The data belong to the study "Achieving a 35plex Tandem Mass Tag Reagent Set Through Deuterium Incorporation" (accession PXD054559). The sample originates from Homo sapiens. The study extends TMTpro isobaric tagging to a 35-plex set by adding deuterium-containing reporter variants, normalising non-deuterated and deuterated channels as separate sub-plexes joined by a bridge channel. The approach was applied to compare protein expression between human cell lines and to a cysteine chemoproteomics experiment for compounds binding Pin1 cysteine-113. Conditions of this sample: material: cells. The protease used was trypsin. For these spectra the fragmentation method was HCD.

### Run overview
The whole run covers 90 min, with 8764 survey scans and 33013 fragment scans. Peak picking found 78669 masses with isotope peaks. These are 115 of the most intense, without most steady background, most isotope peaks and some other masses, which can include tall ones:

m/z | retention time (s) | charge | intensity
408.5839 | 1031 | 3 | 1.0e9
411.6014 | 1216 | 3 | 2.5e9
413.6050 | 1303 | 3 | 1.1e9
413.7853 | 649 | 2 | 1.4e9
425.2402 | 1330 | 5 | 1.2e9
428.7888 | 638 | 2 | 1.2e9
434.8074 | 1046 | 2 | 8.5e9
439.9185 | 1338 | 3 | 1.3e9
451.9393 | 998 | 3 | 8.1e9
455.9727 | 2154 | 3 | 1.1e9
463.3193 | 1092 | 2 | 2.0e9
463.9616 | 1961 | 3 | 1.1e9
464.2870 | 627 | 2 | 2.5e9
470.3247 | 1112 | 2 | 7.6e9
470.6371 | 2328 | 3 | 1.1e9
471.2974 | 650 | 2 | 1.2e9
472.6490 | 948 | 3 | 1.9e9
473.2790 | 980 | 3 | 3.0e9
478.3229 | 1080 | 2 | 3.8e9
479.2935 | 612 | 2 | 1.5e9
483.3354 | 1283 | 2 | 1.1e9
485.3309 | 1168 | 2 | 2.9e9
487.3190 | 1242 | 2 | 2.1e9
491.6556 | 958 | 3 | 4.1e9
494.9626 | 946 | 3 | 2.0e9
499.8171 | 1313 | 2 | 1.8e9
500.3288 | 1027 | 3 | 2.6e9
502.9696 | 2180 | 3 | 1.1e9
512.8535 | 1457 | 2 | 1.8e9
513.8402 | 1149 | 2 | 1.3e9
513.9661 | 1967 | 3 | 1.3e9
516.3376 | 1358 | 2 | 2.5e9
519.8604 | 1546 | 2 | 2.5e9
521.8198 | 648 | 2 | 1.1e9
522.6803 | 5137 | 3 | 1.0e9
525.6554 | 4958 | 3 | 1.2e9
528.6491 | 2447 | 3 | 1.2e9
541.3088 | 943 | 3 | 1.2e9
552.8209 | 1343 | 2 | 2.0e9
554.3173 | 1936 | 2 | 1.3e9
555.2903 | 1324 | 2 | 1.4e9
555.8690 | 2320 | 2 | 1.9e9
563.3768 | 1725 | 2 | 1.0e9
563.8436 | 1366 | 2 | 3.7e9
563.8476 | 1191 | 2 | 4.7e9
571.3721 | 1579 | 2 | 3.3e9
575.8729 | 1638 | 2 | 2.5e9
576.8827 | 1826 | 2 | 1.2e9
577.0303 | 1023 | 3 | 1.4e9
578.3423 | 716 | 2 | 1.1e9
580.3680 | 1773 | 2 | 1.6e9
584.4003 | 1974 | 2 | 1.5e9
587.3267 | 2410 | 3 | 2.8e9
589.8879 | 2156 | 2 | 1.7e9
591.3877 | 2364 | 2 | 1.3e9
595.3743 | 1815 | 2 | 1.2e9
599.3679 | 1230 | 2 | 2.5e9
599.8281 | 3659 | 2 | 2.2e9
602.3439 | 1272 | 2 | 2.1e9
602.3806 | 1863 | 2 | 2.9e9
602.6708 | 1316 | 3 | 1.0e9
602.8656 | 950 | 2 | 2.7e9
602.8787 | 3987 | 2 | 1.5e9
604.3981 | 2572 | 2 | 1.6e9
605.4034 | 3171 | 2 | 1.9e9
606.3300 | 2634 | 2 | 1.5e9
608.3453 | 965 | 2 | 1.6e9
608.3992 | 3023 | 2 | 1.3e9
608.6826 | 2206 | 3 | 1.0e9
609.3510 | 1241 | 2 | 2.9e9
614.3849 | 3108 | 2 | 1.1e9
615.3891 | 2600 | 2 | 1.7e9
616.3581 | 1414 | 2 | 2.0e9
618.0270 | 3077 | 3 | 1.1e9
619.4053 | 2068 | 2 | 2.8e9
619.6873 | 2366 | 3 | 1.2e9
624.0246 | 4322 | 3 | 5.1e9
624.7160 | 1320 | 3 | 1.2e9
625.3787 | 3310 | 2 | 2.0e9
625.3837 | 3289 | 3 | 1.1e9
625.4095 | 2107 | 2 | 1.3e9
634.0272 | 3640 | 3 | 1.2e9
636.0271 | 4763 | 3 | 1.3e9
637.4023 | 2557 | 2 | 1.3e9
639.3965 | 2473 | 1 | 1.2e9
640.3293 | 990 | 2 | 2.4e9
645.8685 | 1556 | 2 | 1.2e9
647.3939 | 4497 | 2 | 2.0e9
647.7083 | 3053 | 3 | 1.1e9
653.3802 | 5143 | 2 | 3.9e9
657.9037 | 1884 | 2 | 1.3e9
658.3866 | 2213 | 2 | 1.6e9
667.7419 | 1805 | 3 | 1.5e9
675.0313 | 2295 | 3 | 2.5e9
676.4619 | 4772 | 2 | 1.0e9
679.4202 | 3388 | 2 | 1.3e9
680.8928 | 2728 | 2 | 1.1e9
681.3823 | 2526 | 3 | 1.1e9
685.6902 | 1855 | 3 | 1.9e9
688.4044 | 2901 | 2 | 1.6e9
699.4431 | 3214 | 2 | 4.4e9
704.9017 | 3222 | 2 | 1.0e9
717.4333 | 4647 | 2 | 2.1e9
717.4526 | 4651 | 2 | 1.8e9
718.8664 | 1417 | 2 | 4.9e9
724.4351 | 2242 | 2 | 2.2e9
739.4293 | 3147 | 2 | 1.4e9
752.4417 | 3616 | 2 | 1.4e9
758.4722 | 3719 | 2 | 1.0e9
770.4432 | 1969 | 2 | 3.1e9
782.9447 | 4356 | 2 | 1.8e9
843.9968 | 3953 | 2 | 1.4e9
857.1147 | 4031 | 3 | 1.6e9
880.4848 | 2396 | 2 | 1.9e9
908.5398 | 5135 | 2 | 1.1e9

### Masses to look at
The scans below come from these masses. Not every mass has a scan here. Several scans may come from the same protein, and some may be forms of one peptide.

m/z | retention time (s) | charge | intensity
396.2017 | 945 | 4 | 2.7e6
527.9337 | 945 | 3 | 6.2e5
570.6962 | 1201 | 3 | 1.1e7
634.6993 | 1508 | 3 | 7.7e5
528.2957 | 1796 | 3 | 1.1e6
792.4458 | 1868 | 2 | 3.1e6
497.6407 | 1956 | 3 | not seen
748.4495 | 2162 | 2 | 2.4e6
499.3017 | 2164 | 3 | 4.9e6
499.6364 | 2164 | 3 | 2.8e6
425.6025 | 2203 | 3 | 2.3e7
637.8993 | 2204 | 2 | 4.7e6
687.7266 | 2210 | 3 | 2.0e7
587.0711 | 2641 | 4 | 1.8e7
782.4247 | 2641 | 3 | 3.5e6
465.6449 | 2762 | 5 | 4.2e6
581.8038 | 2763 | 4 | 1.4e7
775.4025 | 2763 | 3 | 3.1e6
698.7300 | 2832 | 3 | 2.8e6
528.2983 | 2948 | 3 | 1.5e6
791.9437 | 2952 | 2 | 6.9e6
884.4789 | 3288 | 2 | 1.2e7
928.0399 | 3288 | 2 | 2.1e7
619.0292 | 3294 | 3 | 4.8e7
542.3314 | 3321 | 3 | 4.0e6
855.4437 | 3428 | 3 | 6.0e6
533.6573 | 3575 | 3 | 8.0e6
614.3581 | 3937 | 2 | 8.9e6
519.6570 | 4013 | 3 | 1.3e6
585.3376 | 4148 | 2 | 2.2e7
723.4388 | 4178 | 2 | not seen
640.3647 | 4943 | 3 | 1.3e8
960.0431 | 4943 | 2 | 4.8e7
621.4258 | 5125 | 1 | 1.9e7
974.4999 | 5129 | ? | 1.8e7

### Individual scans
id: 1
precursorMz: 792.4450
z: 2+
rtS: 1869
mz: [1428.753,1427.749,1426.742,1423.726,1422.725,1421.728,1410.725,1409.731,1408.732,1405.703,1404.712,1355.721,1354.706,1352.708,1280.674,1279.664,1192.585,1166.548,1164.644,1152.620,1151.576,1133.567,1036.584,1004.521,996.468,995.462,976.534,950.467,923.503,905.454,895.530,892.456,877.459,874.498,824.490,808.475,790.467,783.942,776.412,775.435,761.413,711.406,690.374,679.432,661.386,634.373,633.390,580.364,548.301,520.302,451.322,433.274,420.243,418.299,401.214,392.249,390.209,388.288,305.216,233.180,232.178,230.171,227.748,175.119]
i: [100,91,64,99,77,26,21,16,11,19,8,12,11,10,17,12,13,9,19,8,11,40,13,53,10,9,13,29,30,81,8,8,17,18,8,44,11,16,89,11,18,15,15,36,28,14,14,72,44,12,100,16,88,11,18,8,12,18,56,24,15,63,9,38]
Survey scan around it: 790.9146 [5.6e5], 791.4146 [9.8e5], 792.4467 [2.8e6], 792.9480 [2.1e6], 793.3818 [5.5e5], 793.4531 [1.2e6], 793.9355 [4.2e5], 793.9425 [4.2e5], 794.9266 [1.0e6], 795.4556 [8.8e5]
Candidates:
1. [TMTpro]-DQLDEVEK[TMTpro] (confidence 0.99)
Assignments: y1 (451.322), b4 (776.412), b1 (420.243), b5 (905.454), y2 (580.364), tag ion (305.216), b6 (1004.521), b2 (548.301), y4 (808.475), b7 (1133.567), y3 (679.432), y5 (923.503), b3 (661.386), y7 (1164.644), a5 (877.459), a3 (633.390), y6 (1036.584), a6 (976.534), a2 (520.302), y4-H2O (790.467), a1 (392.249)

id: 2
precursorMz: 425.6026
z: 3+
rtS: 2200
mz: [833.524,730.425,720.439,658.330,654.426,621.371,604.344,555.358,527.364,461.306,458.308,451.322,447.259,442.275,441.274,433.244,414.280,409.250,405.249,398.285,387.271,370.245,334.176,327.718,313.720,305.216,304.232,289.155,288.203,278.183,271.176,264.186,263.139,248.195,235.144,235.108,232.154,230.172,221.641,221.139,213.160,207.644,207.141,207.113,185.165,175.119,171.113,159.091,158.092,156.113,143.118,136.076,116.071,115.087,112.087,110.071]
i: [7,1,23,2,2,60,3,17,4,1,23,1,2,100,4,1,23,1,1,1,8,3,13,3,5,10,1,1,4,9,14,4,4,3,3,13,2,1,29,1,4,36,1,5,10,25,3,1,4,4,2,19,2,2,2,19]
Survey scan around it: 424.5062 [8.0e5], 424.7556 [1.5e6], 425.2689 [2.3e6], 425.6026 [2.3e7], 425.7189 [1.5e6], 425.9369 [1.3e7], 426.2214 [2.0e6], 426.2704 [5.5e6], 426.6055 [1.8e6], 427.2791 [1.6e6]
Candidates:
1. [TMTpro]-HLVYAVIR (confidence 0.99)
Assignments: b1 (442.275), y5 (621.371), b1²⁺ (221.641), y1 (175.119), y4 (458.308), y6 (720.439), a1 (414.280), imm(Y) (136.076), imm(H) (110.071), b2 (555.358), y2-NH3 (271.176), int(VYA) (334.176), int(YA) (235.108), tag ion (305.216), int(LV-CO) (185.165), b2²⁺ (278.183), y3 (387.271), y7 (833.524), int(YA-CO) (207.113), y1-NH3 (158.092), y2 (288.203), int(LV) (213.160), a2 (527.364), int(VY) (263.139), y3-NH3 (370.245), int(VY-CO) (235.144), b3²⁺ (327.718), int(AV) (171.113), y5-NH3 (604.344), b3 (654.426), int(AV-CO) (143.118), imm(R-NH3) (112.087), int(LVYA) (447.259), int(VYAV) (433.244), b4²⁺ (409.250)

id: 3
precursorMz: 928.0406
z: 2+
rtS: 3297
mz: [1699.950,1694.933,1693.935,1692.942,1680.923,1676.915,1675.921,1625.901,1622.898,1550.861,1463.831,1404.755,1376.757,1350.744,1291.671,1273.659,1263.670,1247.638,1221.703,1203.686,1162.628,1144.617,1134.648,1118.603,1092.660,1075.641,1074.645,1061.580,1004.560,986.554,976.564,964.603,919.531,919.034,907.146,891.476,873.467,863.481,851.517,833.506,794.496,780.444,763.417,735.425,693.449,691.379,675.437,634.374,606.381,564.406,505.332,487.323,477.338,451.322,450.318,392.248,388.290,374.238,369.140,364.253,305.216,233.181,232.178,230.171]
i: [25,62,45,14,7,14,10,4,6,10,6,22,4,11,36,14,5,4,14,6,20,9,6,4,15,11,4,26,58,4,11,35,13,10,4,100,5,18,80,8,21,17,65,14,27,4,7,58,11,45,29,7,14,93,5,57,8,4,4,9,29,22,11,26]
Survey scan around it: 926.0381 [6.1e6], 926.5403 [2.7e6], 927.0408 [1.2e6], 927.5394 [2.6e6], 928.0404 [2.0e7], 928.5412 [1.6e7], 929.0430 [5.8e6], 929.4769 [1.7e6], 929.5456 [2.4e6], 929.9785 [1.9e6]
Candidates:
1. [TMTpro]-SIEEQLGTEIK[TMTpro] (confidence 0.99)
Assignments: b5 (891.476), y1 (451.322), y5 (851.517), b4 (763.417), b6 (1004.560), b3 (634.374), b1 (392.248), y2 (564.406), b9 (1291.671), y6 (964.603), b2 (505.332), tag ion (305.216), y3 (693.449), b7 (1061.580), b10 (1404.755), y4 (794.496), b8 (1162.628), a5 (863.481), y7 (1092.660), a2 (477.338), b9-H2O (1273.659), a4 (735.425), y8 (1221.703), parent-NH3²⁺ (919.531), y9 (1350.744), a6 (976.564), y7-NH3 (1075.641), a3 (606.381), parent-H2O²⁺ (919.034), b8-H2O (1144.617), a1 (364.253), y5-H2O (833.506), y3-H2O (675.437), b2-H2O (487.323), y8-H2O (1203.686), y10 (1463.831), a9 (1263.670), b5-H2O (873.467), b6-H2O (986.554), y7-H2O (1074.645), a10 (1376.757)

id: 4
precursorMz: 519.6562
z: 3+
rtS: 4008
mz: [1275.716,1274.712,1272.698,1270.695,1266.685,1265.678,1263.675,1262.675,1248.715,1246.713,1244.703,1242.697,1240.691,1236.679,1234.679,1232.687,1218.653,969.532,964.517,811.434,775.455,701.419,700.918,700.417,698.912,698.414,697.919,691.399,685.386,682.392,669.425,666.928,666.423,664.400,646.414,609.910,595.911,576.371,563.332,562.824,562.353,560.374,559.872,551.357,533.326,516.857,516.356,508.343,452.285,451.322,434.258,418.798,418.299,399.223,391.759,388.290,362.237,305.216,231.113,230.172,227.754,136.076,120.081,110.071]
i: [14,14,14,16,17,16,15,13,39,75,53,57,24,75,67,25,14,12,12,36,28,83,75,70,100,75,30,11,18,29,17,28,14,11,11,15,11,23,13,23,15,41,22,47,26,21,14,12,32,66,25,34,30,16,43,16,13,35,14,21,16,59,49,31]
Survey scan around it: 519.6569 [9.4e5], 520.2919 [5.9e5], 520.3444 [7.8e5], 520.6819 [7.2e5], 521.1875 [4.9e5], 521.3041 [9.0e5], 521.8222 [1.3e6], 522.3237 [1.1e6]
Candidates: no peptide assigned

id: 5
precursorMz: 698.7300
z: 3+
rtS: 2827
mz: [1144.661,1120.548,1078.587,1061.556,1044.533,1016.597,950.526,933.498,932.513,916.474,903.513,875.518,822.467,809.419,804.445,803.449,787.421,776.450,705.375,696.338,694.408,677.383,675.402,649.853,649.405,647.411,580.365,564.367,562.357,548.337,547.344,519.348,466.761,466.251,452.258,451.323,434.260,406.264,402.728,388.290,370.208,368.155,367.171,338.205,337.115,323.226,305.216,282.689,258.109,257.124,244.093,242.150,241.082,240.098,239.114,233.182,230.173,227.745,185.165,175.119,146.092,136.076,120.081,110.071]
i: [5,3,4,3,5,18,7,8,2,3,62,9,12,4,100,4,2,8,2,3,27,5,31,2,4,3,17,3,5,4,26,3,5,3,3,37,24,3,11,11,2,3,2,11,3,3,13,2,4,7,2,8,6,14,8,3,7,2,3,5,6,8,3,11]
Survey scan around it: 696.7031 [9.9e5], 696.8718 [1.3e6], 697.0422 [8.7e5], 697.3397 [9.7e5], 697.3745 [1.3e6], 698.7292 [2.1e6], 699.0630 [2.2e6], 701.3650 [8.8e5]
Candidates:
1. [TMTpro]-ELQEVIQQQNEK[TMTpro] (confidence 0.99)
Assignments: b4 (804.445), b5 (903.513), y1 (451.323), b3 (675.402), y3 (694.408), b2 (547.344), b1 (434.260), b6 (1016.597), y2 (580.365), int(QE-H2O) (240.098), tag ion (305.216), y4 (822.467), y4-H2O²⁺ (402.728), a5 (875.518), a4 (776.450), y5-NH3 (933.498), int(LQ) (242.150), y5 (950.526), int(QQ) (257.124), y5-H2O²⁺ (466.761), y2-H2O (562.357), y3-NH3 (677.383), b7 (1144.661), int(QE) (258.109), y6 (1078.587), y6-NH3 (1061.556), a3 (647.411), a2 (519.348), a1 (406.264), int(NE) (244.093), b4-NH3 (787.421), int(IQQ) (370.208), y5-H2O (932.513)

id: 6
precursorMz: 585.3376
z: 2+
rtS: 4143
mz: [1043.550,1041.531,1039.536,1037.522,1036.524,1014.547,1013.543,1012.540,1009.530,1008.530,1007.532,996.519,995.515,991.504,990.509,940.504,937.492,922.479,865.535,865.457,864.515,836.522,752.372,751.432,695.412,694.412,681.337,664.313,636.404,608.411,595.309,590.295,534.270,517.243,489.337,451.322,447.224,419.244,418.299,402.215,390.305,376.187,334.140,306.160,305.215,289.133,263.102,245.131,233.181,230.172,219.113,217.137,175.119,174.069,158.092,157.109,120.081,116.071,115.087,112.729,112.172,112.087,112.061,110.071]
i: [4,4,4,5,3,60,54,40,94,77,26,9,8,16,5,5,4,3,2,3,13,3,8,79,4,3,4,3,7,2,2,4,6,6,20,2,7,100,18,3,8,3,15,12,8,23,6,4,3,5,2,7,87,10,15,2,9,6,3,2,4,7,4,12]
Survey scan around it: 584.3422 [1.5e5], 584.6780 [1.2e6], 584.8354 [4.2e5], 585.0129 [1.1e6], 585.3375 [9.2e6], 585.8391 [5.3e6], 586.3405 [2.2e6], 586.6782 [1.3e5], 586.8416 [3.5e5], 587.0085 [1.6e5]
Candidates:
1. [TMTpro]-LAFDIMR (confidence 0.99)
Assignments: y3 (419.244), y1 (175.119), b4 (751.432), y2-NH3 (289.133), b2 (489.337), b1 (418.299), y1-NH3 (158.092), int(AFD) (334.140), b5 (864.515), y2 (306.160), imm(F) (120.081), y6 (752.372), tag ion (305.215), a1 (390.305), b3 (636.404), int(AFDI) (447.224), imm(R-NH3) (112.087), int(IM-CO) (217.137), int(FD) (263.102), y4 (534.270), y4-NH3 (517.243), int(IM) (245.131), y5 (681.337), y3-NH3 (402.215), y5-NH3 (664.313), a5 (836.522), int(FDI) (376.187), int(AF) (219.113), a3 (608.411), y1-H2O (157.109)

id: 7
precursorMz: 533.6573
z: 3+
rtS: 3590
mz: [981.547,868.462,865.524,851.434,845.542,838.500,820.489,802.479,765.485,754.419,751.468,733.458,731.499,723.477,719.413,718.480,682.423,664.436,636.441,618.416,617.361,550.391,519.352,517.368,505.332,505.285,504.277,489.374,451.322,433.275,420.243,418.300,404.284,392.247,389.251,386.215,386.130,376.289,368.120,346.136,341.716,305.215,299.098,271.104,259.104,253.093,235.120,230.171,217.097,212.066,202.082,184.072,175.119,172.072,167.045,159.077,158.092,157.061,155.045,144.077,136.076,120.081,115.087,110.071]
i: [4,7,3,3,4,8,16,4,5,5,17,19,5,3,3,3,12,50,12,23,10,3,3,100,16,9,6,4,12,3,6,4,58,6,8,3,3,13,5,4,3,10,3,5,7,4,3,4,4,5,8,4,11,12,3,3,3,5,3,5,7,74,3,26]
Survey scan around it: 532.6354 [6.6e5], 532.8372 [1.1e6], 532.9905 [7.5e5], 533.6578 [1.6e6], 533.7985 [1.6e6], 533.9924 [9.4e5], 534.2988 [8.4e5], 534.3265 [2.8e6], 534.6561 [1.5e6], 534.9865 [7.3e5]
Candidates:
1. [TMTpro]-SLIINHLDLTR (confidence 0.99)
Assignments: imm(H) (110.071), b3 (618.416), b2 (505.332), y1 (175.119), y5 (617.361), tag ion (305.215), y3 (389.251), y7 (868.462), y4 (504.277), b1 (392.247), y6 (754.419), b4 (731.499), y8 (981.547), b5 (845.542), y1-NH3 (158.092), y7-NH3 (851.434)

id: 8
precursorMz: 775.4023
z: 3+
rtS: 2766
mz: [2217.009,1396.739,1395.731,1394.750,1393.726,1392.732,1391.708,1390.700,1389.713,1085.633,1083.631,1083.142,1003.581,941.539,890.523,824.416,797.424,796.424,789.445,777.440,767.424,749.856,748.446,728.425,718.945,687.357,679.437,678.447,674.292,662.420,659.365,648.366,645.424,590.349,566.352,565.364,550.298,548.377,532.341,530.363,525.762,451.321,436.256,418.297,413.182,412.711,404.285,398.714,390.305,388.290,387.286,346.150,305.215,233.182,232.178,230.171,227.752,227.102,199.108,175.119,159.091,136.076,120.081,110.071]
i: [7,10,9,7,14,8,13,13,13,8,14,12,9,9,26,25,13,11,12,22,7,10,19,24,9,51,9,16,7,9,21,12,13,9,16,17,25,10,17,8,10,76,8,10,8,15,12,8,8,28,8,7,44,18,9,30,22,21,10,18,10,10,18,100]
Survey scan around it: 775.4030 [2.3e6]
Candidates:
1. [TMTpro]-MNHHPEWFNVYNK[TMTpro] (confidence 0.99)
Assignments: imm(H) (110.071), y1 (451.321), b3 (687.357), tag ion (305.215), b2 (550.298), b4 (824.416), y3 (728.425), a3 (659.365), imm(F) (120.081), y2 (565.364), b4²⁺ (412.711), a4 (796.424), imm(Y) (136.076), b6²⁺ (525.762), imm(W) (159.091), y5 (941.539), int(PEW) (413.182), b1 (436.256), int(PEWFN) (674.292)

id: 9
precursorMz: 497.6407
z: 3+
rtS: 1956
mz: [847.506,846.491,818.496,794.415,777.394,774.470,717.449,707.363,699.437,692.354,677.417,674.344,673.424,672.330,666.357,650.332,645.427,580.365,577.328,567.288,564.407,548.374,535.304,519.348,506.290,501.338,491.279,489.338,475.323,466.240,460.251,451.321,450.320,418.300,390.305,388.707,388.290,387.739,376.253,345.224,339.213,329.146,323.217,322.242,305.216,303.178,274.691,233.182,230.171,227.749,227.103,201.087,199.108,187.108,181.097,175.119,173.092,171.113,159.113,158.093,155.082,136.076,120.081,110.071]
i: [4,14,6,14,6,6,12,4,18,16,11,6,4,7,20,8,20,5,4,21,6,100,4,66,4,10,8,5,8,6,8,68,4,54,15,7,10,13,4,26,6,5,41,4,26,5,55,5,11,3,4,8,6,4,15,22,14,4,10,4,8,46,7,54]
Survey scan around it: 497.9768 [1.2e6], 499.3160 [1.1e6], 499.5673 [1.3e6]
Candidates:
1. [TMTpro]-ITPTEPPK[TMTpro] (confidence 0.99)
Assignments: y2 (548.374), y1 (451.321), b2 (519.348), y2²⁺ (274.691), b1 (418.300), y3²⁺ (323.217), tag ion (305.216), y3 (645.427), b4-H2O (699.437), a1 (390.305), int(TP-H2O) (181.097), b5 (846.491), y4²⁺ (387.739), b4 (717.449), b2-H2O (501.338), int(TP) (199.108), y4 (774.470), a5 (818.496), int(EP) (227.103), int(TP-CO) (171.113)

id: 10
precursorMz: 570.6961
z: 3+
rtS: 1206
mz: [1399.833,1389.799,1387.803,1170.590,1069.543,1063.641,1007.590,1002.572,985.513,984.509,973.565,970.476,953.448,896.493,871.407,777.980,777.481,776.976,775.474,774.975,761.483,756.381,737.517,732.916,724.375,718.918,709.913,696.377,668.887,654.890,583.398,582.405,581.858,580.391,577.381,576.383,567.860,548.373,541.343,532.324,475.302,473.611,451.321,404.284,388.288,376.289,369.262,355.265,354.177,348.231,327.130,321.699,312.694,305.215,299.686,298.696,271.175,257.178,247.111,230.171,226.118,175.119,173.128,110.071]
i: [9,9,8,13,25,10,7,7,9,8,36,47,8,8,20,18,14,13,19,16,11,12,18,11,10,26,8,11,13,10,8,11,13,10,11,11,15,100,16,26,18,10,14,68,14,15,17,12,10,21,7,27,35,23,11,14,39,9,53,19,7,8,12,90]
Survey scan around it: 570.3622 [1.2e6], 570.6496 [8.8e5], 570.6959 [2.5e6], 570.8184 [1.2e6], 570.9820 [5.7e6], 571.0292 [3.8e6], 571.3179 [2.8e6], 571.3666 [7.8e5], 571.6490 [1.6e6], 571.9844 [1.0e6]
Candidates:
1. [TMTpro]-K[TMTpro]PDNVPK[TMTpro] (confidence 0.99)
Assignments: y2 (548.373), y6 (973.565), b4²⁺ (532.324), tag ion (305.215), b1 (737.517), b3²⁺ (475.302), b1²⁺ (369.262), y1 (451.321), b5²⁺ (581.858), y4 (761.483), b4 (1063.641), int(PDN) (327.130)

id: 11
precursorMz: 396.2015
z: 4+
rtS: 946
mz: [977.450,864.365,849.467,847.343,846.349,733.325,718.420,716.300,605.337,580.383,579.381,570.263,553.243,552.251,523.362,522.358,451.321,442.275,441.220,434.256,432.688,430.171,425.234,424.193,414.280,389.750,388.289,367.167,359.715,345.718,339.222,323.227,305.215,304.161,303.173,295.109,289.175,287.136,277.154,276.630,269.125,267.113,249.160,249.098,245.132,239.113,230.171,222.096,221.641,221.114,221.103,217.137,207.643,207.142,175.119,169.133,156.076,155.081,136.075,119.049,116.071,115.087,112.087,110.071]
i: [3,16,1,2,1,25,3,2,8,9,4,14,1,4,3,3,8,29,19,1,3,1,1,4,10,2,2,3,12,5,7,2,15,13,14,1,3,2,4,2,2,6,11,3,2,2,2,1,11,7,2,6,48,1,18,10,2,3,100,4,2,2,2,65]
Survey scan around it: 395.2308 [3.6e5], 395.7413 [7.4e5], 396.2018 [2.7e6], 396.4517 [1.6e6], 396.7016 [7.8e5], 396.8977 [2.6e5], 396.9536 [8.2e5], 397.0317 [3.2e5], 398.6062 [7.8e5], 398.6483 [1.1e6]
Candidates:
1. [TMTpro]-HYLMYEHER (confidence 0.99)
Assignments: imm(Y) (136.075), imm(H) (110.071), b1 (442.275), y5 (733.325), y3 (441.220), y1 (175.119), y6 (864.365), tag ion (305.215), b2²⁺ (303.173), y4 (570.263), y2 (304.161), b3²⁺ (359.715), b1²⁺ (221.641), int(YL-CO) (249.160), a1 (414.280), b2 (605.337), y3²⁺ (221.114), int(LM-CO) (217.137), int(YL) (277.154), y4-H2O (552.251), y3-NH3 (424.193), y6²⁺ (432.688), y5²⁺ (367.167), y7 (977.450), b3 (718.420), y2-NH3 (287.136), int(LM) (245.132), y5-NH3 (716.300), y4-H2O²⁺ (276.630), y6-NH3 (847.343), imm(R-NH3) (112.087), b4 (849.467), y6-H2O (846.349), b4²⁺ (425.234), int(YEH) (430.171), int(MY) (295.109)

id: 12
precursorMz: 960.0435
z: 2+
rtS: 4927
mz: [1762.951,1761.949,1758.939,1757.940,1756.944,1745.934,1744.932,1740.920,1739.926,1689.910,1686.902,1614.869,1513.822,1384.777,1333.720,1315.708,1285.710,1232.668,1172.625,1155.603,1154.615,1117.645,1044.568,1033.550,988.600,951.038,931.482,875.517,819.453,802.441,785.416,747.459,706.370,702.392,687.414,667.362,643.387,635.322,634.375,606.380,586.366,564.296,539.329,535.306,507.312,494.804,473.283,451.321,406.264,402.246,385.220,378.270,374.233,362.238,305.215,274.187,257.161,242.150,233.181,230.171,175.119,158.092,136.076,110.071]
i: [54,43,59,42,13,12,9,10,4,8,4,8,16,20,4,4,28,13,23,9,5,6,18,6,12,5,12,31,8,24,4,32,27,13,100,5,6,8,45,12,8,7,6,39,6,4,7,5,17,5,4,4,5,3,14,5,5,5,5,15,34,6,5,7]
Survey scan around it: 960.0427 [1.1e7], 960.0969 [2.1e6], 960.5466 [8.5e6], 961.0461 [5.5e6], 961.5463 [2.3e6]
Candidates:
1. [TMTpro]-TEVIQLEDTLAQVR (confidence 0.99)
Assignments: y6 (687.414), b3 (634.375), b2 (535.306), y1 (175.119), b4 (747.459), b5 (875.517), y11 (1285.710), y7 (802.441), y10 (1172.625), y12 (1384.777), y9 (1044.568), b1 (406.264), y13 (1513.822), tag ion (305.215), b8 (1232.668), y8 (931.482), a3 (606.380), b6 (988.600), y10-NH3 (1155.603), y5 (586.366), y4 (473.283), b7 (1117.645), a2 (507.312), y1-NH3 (158.092), parent-H2O²⁺ (951.038), int(IQ) (242.150), y3 (402.246), y2 (274.187), y10-H2O (1154.615), y2-NH3 (257.161), b9 (1333.720), a1 (378.270), y3-NH3 (385.220), y7-NH3 (785.416), b9-H2O (1315.708)

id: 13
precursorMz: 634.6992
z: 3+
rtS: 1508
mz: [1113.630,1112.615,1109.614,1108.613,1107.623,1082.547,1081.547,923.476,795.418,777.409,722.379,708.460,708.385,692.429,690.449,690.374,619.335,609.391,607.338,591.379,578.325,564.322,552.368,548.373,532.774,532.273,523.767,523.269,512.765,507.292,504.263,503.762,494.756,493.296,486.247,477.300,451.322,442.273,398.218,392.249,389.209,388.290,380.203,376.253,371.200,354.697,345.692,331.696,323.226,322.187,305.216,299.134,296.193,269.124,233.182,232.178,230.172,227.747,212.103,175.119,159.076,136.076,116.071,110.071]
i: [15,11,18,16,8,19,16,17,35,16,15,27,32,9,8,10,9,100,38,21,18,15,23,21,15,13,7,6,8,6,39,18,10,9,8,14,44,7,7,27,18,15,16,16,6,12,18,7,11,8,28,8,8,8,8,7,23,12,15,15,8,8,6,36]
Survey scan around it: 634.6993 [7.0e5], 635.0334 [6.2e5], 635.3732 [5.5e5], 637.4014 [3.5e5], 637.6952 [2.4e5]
Candidates:
1. [TMTpro]-STNTSQTGLVGTK[TMTpro] (confidence 0.99)
Assignments: y3 (609.391), y1 (451.322), b3 (607.338), b5 (795.418), b4 (708.385), tag ion (305.216), y4 (708.460), b1 (392.249), y2 (552.368), y3-H2O (591.379), b8+i (1082.547), b6 (923.476), b5-H2O (777.409), b8 (1081.547), b4-H2O (690.374), b2 (493.296), y3-H2O²⁺ (296.193), int(TG) (159.076), y4-H2O (690.449)

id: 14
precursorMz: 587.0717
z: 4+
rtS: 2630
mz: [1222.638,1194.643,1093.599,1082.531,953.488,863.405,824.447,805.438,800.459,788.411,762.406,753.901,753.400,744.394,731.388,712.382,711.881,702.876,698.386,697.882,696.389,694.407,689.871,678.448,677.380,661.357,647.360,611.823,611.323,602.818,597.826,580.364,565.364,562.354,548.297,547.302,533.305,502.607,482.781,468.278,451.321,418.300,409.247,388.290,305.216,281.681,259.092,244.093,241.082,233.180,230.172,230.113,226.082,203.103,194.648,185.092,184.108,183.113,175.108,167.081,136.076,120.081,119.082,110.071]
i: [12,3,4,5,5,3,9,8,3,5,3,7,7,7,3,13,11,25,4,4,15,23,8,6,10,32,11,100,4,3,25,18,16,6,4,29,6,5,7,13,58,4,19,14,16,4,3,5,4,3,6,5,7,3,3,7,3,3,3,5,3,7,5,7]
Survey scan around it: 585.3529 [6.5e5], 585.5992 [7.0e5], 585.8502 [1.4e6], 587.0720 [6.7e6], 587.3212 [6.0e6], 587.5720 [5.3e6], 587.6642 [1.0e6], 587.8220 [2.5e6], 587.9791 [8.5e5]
Candidates:
1. [TMTpro]-LRQDFEEVTTQNEK[TMTpro] (confidence 0.99)
Assignments: b7²⁺ (611.823), y1 (451.321), b8²⁺ (661.357), b6²⁺ (547.302), b9-H2O²⁺ (702.876), y3 (694.407), b4²⁺ (409.247), y2 (580.364), tag ion (305.216), b9²⁺+i (712.382), b7 (1222.638), b9²⁺ (711.881), y3-NH3 (677.380), y4-NH3 (805.438), imm(F) (120.081), b10-H2O²⁺+i (753.901), b10-H2O²⁺ (753.400), b5²⁺ (482.781), int(TT-H2O) (185.092), y2-H2O (562.354), int(QD) (244.093), int(TQ) (230.113), int(EE-H2O) (241.082), b1 (418.300), y2-H2O²⁺ (281.681), b6 (1093.599), b4-NH3 (800.459), a7 (1194.643), b7-H2O²⁺ (602.818), int(TT) (203.103), int(EE) (259.092), int(TT-CO) (175.108), b10²⁺ (762.406)

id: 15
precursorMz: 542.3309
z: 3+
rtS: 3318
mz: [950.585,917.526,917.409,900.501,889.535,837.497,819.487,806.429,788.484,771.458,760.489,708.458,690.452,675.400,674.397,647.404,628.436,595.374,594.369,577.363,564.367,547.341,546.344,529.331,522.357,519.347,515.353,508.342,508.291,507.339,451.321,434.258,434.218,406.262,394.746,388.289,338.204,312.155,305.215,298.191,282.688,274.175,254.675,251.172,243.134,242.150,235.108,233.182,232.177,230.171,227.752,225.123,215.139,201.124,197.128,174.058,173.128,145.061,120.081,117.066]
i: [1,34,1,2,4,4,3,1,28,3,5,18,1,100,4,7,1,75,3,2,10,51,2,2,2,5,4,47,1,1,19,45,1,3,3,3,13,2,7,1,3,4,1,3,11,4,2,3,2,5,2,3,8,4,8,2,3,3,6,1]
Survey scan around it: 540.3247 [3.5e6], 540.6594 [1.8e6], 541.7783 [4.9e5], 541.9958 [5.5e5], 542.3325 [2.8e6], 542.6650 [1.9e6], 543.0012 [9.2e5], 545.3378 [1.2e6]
Candidates:
1. [TMTpro]-EIQLEISGK[TMTpro] (confidence 0.99)
Assignments: b3 (675.400), y3 (595.374), b2 (547.341), y2 (508.342), b1 (434.258), b5 (917.526), b4 (788.484), y1 (451.321), y4 (708.458), int(LE) (243.134), int(LE-CO) (215.139), a3 (647.404), tag ion (305.215), a4 (760.489), a2 (519.347), a5 (889.535), int(IS) (201.124), int(IQ) (242.150), y5 (837.497), a1 (406.262), int(LE-H2O) (225.123), int(SG) (145.061), int(IS-CO) (173.128), b4-NH3 (771.458), y5-H2O (819.487), b2-H2O (529.331), b5-NH3 (900.501), y3-H2O (577.363), y2²⁺ (254.675), y4-H2O (690.452), int(SG-CO) (117.066), y6 (950.585), y3²⁺ (298.191)

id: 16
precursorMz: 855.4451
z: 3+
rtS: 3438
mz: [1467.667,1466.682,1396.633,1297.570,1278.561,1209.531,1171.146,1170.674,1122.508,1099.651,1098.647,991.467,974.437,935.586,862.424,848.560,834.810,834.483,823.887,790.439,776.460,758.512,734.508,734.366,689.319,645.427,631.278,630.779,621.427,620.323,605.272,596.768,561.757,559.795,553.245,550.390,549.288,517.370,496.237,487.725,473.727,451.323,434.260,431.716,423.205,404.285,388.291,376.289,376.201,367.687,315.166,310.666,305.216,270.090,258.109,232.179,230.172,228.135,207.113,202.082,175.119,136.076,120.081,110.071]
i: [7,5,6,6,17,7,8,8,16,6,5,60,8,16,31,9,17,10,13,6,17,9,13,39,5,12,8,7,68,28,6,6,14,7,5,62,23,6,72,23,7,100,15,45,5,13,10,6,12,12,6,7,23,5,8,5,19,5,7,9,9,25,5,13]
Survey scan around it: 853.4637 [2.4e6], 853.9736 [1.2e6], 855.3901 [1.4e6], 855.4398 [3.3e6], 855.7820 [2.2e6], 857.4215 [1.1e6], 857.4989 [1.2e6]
Candidates:
1. [TMTpro]-EDANQEMSSVAYSNLAVK[TMTpro] (confidence 0.99)
Assignments: y1 (451.323), y3 (621.427), y2 (550.390), b6 (991.467), b4 (734.366), b5 (862.424), b3 (620.323), imm(Y) (136.076), b2 (549.288), tag ion (305.216), b9-H2O (1278.561), b7 (1122.508), y6 (935.586), b1 (434.260), y4 (734.508), y5 (848.560), int(SN) (202.082), int(QE) (258.109), b6-NH3 (974.437), b8 (1209.531), y7+i (1099.651), int(SNL) (315.166), int(NL) (228.135), b11 (1466.682), y7 (1098.647)

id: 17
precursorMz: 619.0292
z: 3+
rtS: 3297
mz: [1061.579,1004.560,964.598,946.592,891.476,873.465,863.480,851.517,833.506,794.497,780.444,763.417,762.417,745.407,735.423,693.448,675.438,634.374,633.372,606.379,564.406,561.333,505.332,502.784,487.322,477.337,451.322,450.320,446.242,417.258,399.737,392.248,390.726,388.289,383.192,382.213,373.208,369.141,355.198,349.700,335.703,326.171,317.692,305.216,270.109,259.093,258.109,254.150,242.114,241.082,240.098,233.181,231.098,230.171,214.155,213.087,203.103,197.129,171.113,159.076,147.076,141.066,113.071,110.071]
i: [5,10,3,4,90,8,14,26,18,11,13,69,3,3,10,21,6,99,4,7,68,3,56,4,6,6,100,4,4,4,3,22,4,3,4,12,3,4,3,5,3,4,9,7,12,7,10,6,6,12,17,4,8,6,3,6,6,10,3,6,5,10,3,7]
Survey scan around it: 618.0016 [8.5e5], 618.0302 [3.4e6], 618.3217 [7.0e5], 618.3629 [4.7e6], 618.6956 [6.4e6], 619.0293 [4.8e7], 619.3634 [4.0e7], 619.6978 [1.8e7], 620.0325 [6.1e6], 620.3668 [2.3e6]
Same neutral mass as scan 3, in a different charge state and at about the same time. The peaks in common include scan 3's b6, b7, y1, y2, y3, y4, y5 and y6.
Candidates:
1. [TMTpro]-SIEEQLGTEIK[TMTpro] (confidence 0.99)
Assignments: y1 (451.322), b3 (634.374), b5 (891.476), b4 (763.417), y2 (564.406), b2 (505.332), y5 (851.517), b1 (392.248), y3 (693.448), y5-H2O (833.506), int(EQ-H2O) (240.098), a5 (863.480), int(EE-H2O) (241.082), y4 (794.497), int(GT-H2O) (141.066), a4 (735.423), int(EQ) (258.109), b6 (1004.560), b5-H2O (873.465), int(TE) (231.098), tag ion (305.216), int(EE) (259.093), a3 (606.379), int(GT) (159.076), b2-H2O (487.322), y3-H2O (675.438), a2 (477.337), int(TE-CO) (203.103), int(TE-H2O) (213.087), b7 (1061.579), y5-H2O²⁺ (417.258), y6-H2O (946.592), b4-H2O (745.407), y6 (964.598), int(LG) (171.113)

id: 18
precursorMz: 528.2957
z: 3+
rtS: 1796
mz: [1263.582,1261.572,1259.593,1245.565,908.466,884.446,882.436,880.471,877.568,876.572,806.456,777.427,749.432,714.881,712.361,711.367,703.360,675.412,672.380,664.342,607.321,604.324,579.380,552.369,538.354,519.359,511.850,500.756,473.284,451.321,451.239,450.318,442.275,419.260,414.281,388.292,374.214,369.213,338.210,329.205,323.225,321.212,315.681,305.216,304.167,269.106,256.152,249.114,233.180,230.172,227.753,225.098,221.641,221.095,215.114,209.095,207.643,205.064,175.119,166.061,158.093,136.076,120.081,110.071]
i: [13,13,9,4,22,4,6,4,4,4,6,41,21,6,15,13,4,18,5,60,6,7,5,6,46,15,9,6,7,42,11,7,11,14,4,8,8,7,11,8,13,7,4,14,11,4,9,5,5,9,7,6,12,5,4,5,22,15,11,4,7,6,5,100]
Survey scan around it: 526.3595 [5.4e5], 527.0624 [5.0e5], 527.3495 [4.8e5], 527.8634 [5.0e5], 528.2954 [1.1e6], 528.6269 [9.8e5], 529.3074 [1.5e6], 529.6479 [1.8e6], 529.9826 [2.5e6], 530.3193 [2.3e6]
Candidates:
1. [TMTpro]-NMGGLMHSK[TMTpro] (confidence 0.99)
Assignments: imm(H) (110.071), b4 (664.342), y2 (538.354), y1 (451.321), b5 (777.427), b6 (908.466), a5 (749.432), y3 (675.412), b1 (419.260), tag ion (305.216), y3²⁺ (338.210), y3-H2O²⁺ (329.205), int(HS) (225.098), b3 (607.321), y4 (806.456), int(MH) (269.106), a6 (880.471)

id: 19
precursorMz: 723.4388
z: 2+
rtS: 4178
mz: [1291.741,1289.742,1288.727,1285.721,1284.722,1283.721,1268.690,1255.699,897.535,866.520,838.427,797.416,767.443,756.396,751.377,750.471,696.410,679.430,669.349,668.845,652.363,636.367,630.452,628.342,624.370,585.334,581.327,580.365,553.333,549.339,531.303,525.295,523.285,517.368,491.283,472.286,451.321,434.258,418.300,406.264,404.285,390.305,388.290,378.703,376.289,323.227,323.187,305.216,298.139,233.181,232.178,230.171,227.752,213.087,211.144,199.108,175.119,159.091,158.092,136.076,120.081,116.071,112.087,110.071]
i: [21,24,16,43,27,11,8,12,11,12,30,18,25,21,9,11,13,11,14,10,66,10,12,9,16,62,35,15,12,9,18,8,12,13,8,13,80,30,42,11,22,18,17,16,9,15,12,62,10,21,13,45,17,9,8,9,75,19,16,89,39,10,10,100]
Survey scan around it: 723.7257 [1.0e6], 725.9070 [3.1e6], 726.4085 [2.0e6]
Candidates:
1. [TMTpro]-LMFAVEK[TMTpro] (confidence 0.99)
Assignments: y1 (451.321), tag ion (305.216), b1 (418.300), imm(F) (120.081), b4 (767.443), a1 (390.305), y2 (580.365), b3 (696.410), b5 (866.520), y4 (750.471), y3 (679.430), y5 (897.535), b2 (549.339)

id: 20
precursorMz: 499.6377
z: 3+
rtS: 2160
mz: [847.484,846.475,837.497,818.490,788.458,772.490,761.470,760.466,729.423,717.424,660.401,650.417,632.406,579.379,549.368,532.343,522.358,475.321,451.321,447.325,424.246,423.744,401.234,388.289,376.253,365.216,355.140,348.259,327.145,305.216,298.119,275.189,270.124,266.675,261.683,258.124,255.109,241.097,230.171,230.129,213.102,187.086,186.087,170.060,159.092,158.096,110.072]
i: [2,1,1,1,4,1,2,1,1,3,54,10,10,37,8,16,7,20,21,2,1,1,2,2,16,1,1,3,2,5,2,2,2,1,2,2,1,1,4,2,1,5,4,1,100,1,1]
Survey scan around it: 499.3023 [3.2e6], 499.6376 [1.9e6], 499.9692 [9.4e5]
Candidates:
1. [TMTpro]-AVGQWAGAK[TMTpro] picked at isotope +1 (confidence 0.99)
Assignments: imm(W) (159.092), b4 (660.401), y3 (579.379), y1 (451.321), b2 (475.321), b3 (532.343), b1 (376.253), y4 (650.417), y4-H2O (632.406), y2 (522.358), tag ion (305.216), int(GQ) (186.087), a1 (348.259), a2 (447.325), b5+i (847.484), int(WA-CO) (230.129), int(WA) (258.124), y2²⁺ (261.683), b5 (846.475), a5 (818.490)

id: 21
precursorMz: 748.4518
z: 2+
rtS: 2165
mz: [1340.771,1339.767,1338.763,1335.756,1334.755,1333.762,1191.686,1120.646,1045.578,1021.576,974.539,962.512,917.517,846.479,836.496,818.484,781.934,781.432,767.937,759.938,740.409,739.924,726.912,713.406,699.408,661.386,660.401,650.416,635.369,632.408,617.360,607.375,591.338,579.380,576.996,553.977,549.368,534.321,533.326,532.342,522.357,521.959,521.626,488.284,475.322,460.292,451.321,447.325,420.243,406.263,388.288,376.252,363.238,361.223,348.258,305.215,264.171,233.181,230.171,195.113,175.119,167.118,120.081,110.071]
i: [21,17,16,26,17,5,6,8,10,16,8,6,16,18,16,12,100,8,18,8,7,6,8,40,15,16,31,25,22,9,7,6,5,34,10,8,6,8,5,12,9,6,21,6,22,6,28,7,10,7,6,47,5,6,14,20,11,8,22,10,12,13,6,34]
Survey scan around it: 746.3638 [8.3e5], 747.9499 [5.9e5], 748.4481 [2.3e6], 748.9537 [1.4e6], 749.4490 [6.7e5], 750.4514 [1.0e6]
Candidates:
1. [TMTpro]-AVGQWAGAK[TMTpro] (confidence 0.99)
Assignments: b1 (376.252), y3 (579.380), b4 (660.401), y1 (451.321), y4 (650.416), b2 (475.322), tag ion (305.215), b5 (846.479), y7 (1021.576), y5 (836.496), b6 (917.517), a1 (348.258), b3 (532.342), a5 (818.484), b8 (1045.578), y4-H2O (632.408), y2 (522.357), y8 (1120.646), b7 (974.539), a2 (447.325)

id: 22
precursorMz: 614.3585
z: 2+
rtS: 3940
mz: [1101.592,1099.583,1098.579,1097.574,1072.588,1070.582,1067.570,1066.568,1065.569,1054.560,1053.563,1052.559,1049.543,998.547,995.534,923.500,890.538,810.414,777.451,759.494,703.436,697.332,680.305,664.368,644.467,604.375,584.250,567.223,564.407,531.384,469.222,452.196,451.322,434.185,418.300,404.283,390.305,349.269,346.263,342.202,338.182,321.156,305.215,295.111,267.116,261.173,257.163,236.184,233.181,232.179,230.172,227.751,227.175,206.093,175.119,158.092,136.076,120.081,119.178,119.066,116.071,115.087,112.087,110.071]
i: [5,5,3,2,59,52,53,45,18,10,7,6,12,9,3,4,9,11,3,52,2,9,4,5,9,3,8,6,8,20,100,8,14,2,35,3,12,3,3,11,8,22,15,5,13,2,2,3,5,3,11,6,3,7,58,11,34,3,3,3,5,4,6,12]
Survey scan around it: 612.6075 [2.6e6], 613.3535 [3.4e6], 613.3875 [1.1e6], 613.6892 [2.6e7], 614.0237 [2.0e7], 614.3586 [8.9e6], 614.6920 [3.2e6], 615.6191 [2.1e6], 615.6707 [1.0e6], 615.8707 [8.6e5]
Candidates:
1. [TMTpro]-LLLDMYR (confidence 0.95)
Assignments: y3 (469.222), y1 (175.119), b4 (759.494), b1 (418.300), imm(Y) (136.076), y2-NH3 (321.156), b2 (531.384), tag ion (305.215), int(MY-CO) (267.116), a1 (390.305), int(LLD) (342.202), y1-NH3 (158.092), y6 (810.414), b5 (890.538), y5 (697.332), b3 (644.467), y3-NH3 (452.196), y2 (338.182), y4 (584.250), y4-NH3 (567.223), imm(R-NH3) (112.087), int(MY) (295.111), y5-NH3 (680.305), int(LL) (227.175)

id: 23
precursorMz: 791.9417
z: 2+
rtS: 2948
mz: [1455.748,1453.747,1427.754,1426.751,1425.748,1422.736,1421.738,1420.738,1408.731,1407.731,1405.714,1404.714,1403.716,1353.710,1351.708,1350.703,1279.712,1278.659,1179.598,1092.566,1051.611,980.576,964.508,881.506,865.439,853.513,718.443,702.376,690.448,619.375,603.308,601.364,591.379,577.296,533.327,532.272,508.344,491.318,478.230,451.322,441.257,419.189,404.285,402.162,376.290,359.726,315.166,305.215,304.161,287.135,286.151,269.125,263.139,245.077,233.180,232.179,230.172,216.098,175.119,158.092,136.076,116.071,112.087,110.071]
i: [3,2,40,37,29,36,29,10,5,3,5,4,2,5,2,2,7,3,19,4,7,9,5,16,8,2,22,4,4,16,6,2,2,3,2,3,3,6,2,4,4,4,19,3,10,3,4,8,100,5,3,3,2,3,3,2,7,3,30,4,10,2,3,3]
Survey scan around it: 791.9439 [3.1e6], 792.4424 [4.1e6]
Candidates:
1. [TMTpro]-VSQVYVAIDER (confidence 0.99)
Assignments: y2 (304.161), y1 (175.119), b4 (718.443), y10 (1179.598), b1 (404.285), b3 (619.375), b5 (881.506), a1 (376.290), imm(Y) (136.076), b6 (980.576), tag ion (305.215), y7 (865.439), b7 (1051.611), b9 (1279.712), b2 (491.318), y5 (603.308), y2-NH3 (287.135), y8 (964.508), int(SQV) (315.166), y1-NH3 (158.092), y6 (702.376), y9 (1092.566), a4 (690.448), y3 (419.189), y4 (532.272), y2-H2O (286.151), y3-NH3 (402.162), int(DE) (245.077), int(SQ) (216.098), imm(R-NH3) (112.087), int(SQVY) (478.230), int(VY) (263.139), a3 (591.379), a5 (853.513), b3-H2O (601.364)

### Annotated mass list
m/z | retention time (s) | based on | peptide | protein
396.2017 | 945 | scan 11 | [TMTpro]-HYLMYEHER | PIKFYVE
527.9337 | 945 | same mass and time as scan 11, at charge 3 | [TMTpro]-HYLMYEHER | PIKFYVE
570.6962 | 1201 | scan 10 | [TMTpro]-K[TMTpro]PDNVPK[TMTpro] | RNF20
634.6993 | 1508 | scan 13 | [TMTpro]-STNTSQTGLVGTK[TMTpro] | SPAG5
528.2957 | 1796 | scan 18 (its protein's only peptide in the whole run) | [TMTpro]-NMGGLMHSK[TMTpro] | OTUD7B (rests on one peptide)
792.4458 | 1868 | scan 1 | [TMTpro]-DQLDEVEK[TMTpro] | ITSN1
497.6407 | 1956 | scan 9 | [TMTpro]-ITPTEPPK[TMTpro] | ITSN1
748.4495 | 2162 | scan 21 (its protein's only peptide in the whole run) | [TMTpro]-AVGQWAGAK[TMTpro] | GHDC (rests on one peptide)
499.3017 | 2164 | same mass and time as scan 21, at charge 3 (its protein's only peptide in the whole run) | [TMTpro]-AVGQWAGAK[TMTpro] | GHDC (rests on one peptide)
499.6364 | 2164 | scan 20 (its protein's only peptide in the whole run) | [TMTpro]-AVGQWAGAK[TMTpro] picked at isotope +1 | GHDC (rests on one peptide)
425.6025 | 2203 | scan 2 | [TMTpro]-HLVYAVIR | SGTB
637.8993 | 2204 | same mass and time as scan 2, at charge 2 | [TMTpro]-HLVYAVIR | SGTB
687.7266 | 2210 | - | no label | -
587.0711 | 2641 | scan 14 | [TMTpro]-LRQDFEEVTTQNEK[TMTpro] | RNF20
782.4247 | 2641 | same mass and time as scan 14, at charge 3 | [TMTpro]-LRQDFEEVTTQNEK[TMTpro] | RNF20
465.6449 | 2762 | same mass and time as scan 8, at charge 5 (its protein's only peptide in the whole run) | [TMTpro]-MNHHPEWFNVYNK[TMTpro] | PCBD2 (rests on one peptide)
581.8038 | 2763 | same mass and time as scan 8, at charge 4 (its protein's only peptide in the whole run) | [TMTpro]-MNHHPEWFNVYNK[TMTpro] | PCBD2 (rests on one peptide)
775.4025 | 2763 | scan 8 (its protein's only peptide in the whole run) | [TMTpro]-MNHHPEWFNVYNK[TMTpro] | PCBD2 (rests on one peptide)
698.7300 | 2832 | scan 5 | [TMTpro]-ELQEVIQQQNEK[TMTpro] | SPAG5
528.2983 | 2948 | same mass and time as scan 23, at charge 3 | [TMTpro]-VSQVYVAIDER | PIKFYVE
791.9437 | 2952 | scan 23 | [TMTpro]-VSQVYVAIDER | PIKFYVE
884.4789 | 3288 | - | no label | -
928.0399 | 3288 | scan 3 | [TMTpro]-SIEEQLGTEIK[TMTpro] | DDX6
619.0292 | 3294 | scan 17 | [TMTpro]-SIEEQLGTEIK[TMTpro] | DDX6
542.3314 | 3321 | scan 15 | [TMTpro]-EIQLEISGK[TMTpro] | NOC2L
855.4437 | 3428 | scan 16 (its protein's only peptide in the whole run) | [TMTpro]-EDANQEMSSVAYSNLAVK[TMTpro] | CITED1 (rests on one peptide)
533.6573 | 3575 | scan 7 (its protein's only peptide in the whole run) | [TMTpro]-SLIINHLDLTR | TTC12 (rests on one peptide)
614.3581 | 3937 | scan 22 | [TMTpro]-LLLDMYR | RNF20 (or a close relative)
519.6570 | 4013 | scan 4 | no label | -
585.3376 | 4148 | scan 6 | [TMTpro]-LAFDIMR | SMYD3
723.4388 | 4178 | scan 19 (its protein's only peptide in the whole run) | [TMTpro]-LMFAVEK[TMTpro] | ODR4 (rests on one peptide)
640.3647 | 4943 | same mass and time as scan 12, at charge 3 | [TMTpro]-TEVIQLEDTLAQVR | RNF20 (or a close relative)
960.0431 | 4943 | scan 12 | [TMTpro]-TEVIQLEDTLAQVR | RNF20 (or a close relative)
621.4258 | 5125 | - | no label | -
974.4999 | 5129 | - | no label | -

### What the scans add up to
- Scans 1 and 9: 2 peptides of Intersectin-1 (ITSN1, Q15811). These scans cover residues 584-591 and 1143-1150 of its 1721 residues.
- Scans 5 and 13: 2 peptides of Sperm-associated antigen 5 (SPAG5, Q96R06). These scans cover residues 397-409 and 1043-1054 of its 1193 residues.
- Scans 10, 12, 14 and 22: 4 peptides of E3 ubiquitin-protein ligase BRE1A (RNF20, Q5VTR2). These scans cover residues 349-362, 436-449, 645-651 and 898-904 of its 975 residues. 2 of the peptides could also come from a close relative.
- Scans 11 and 23: 2 peptides of 1-phosphatidylinositol 3-phosphate 5-kinase (PIKFYVE, Q9Y2I7). These scans cover residues 1420-1430 and 1649-1657 of its 2098 residues.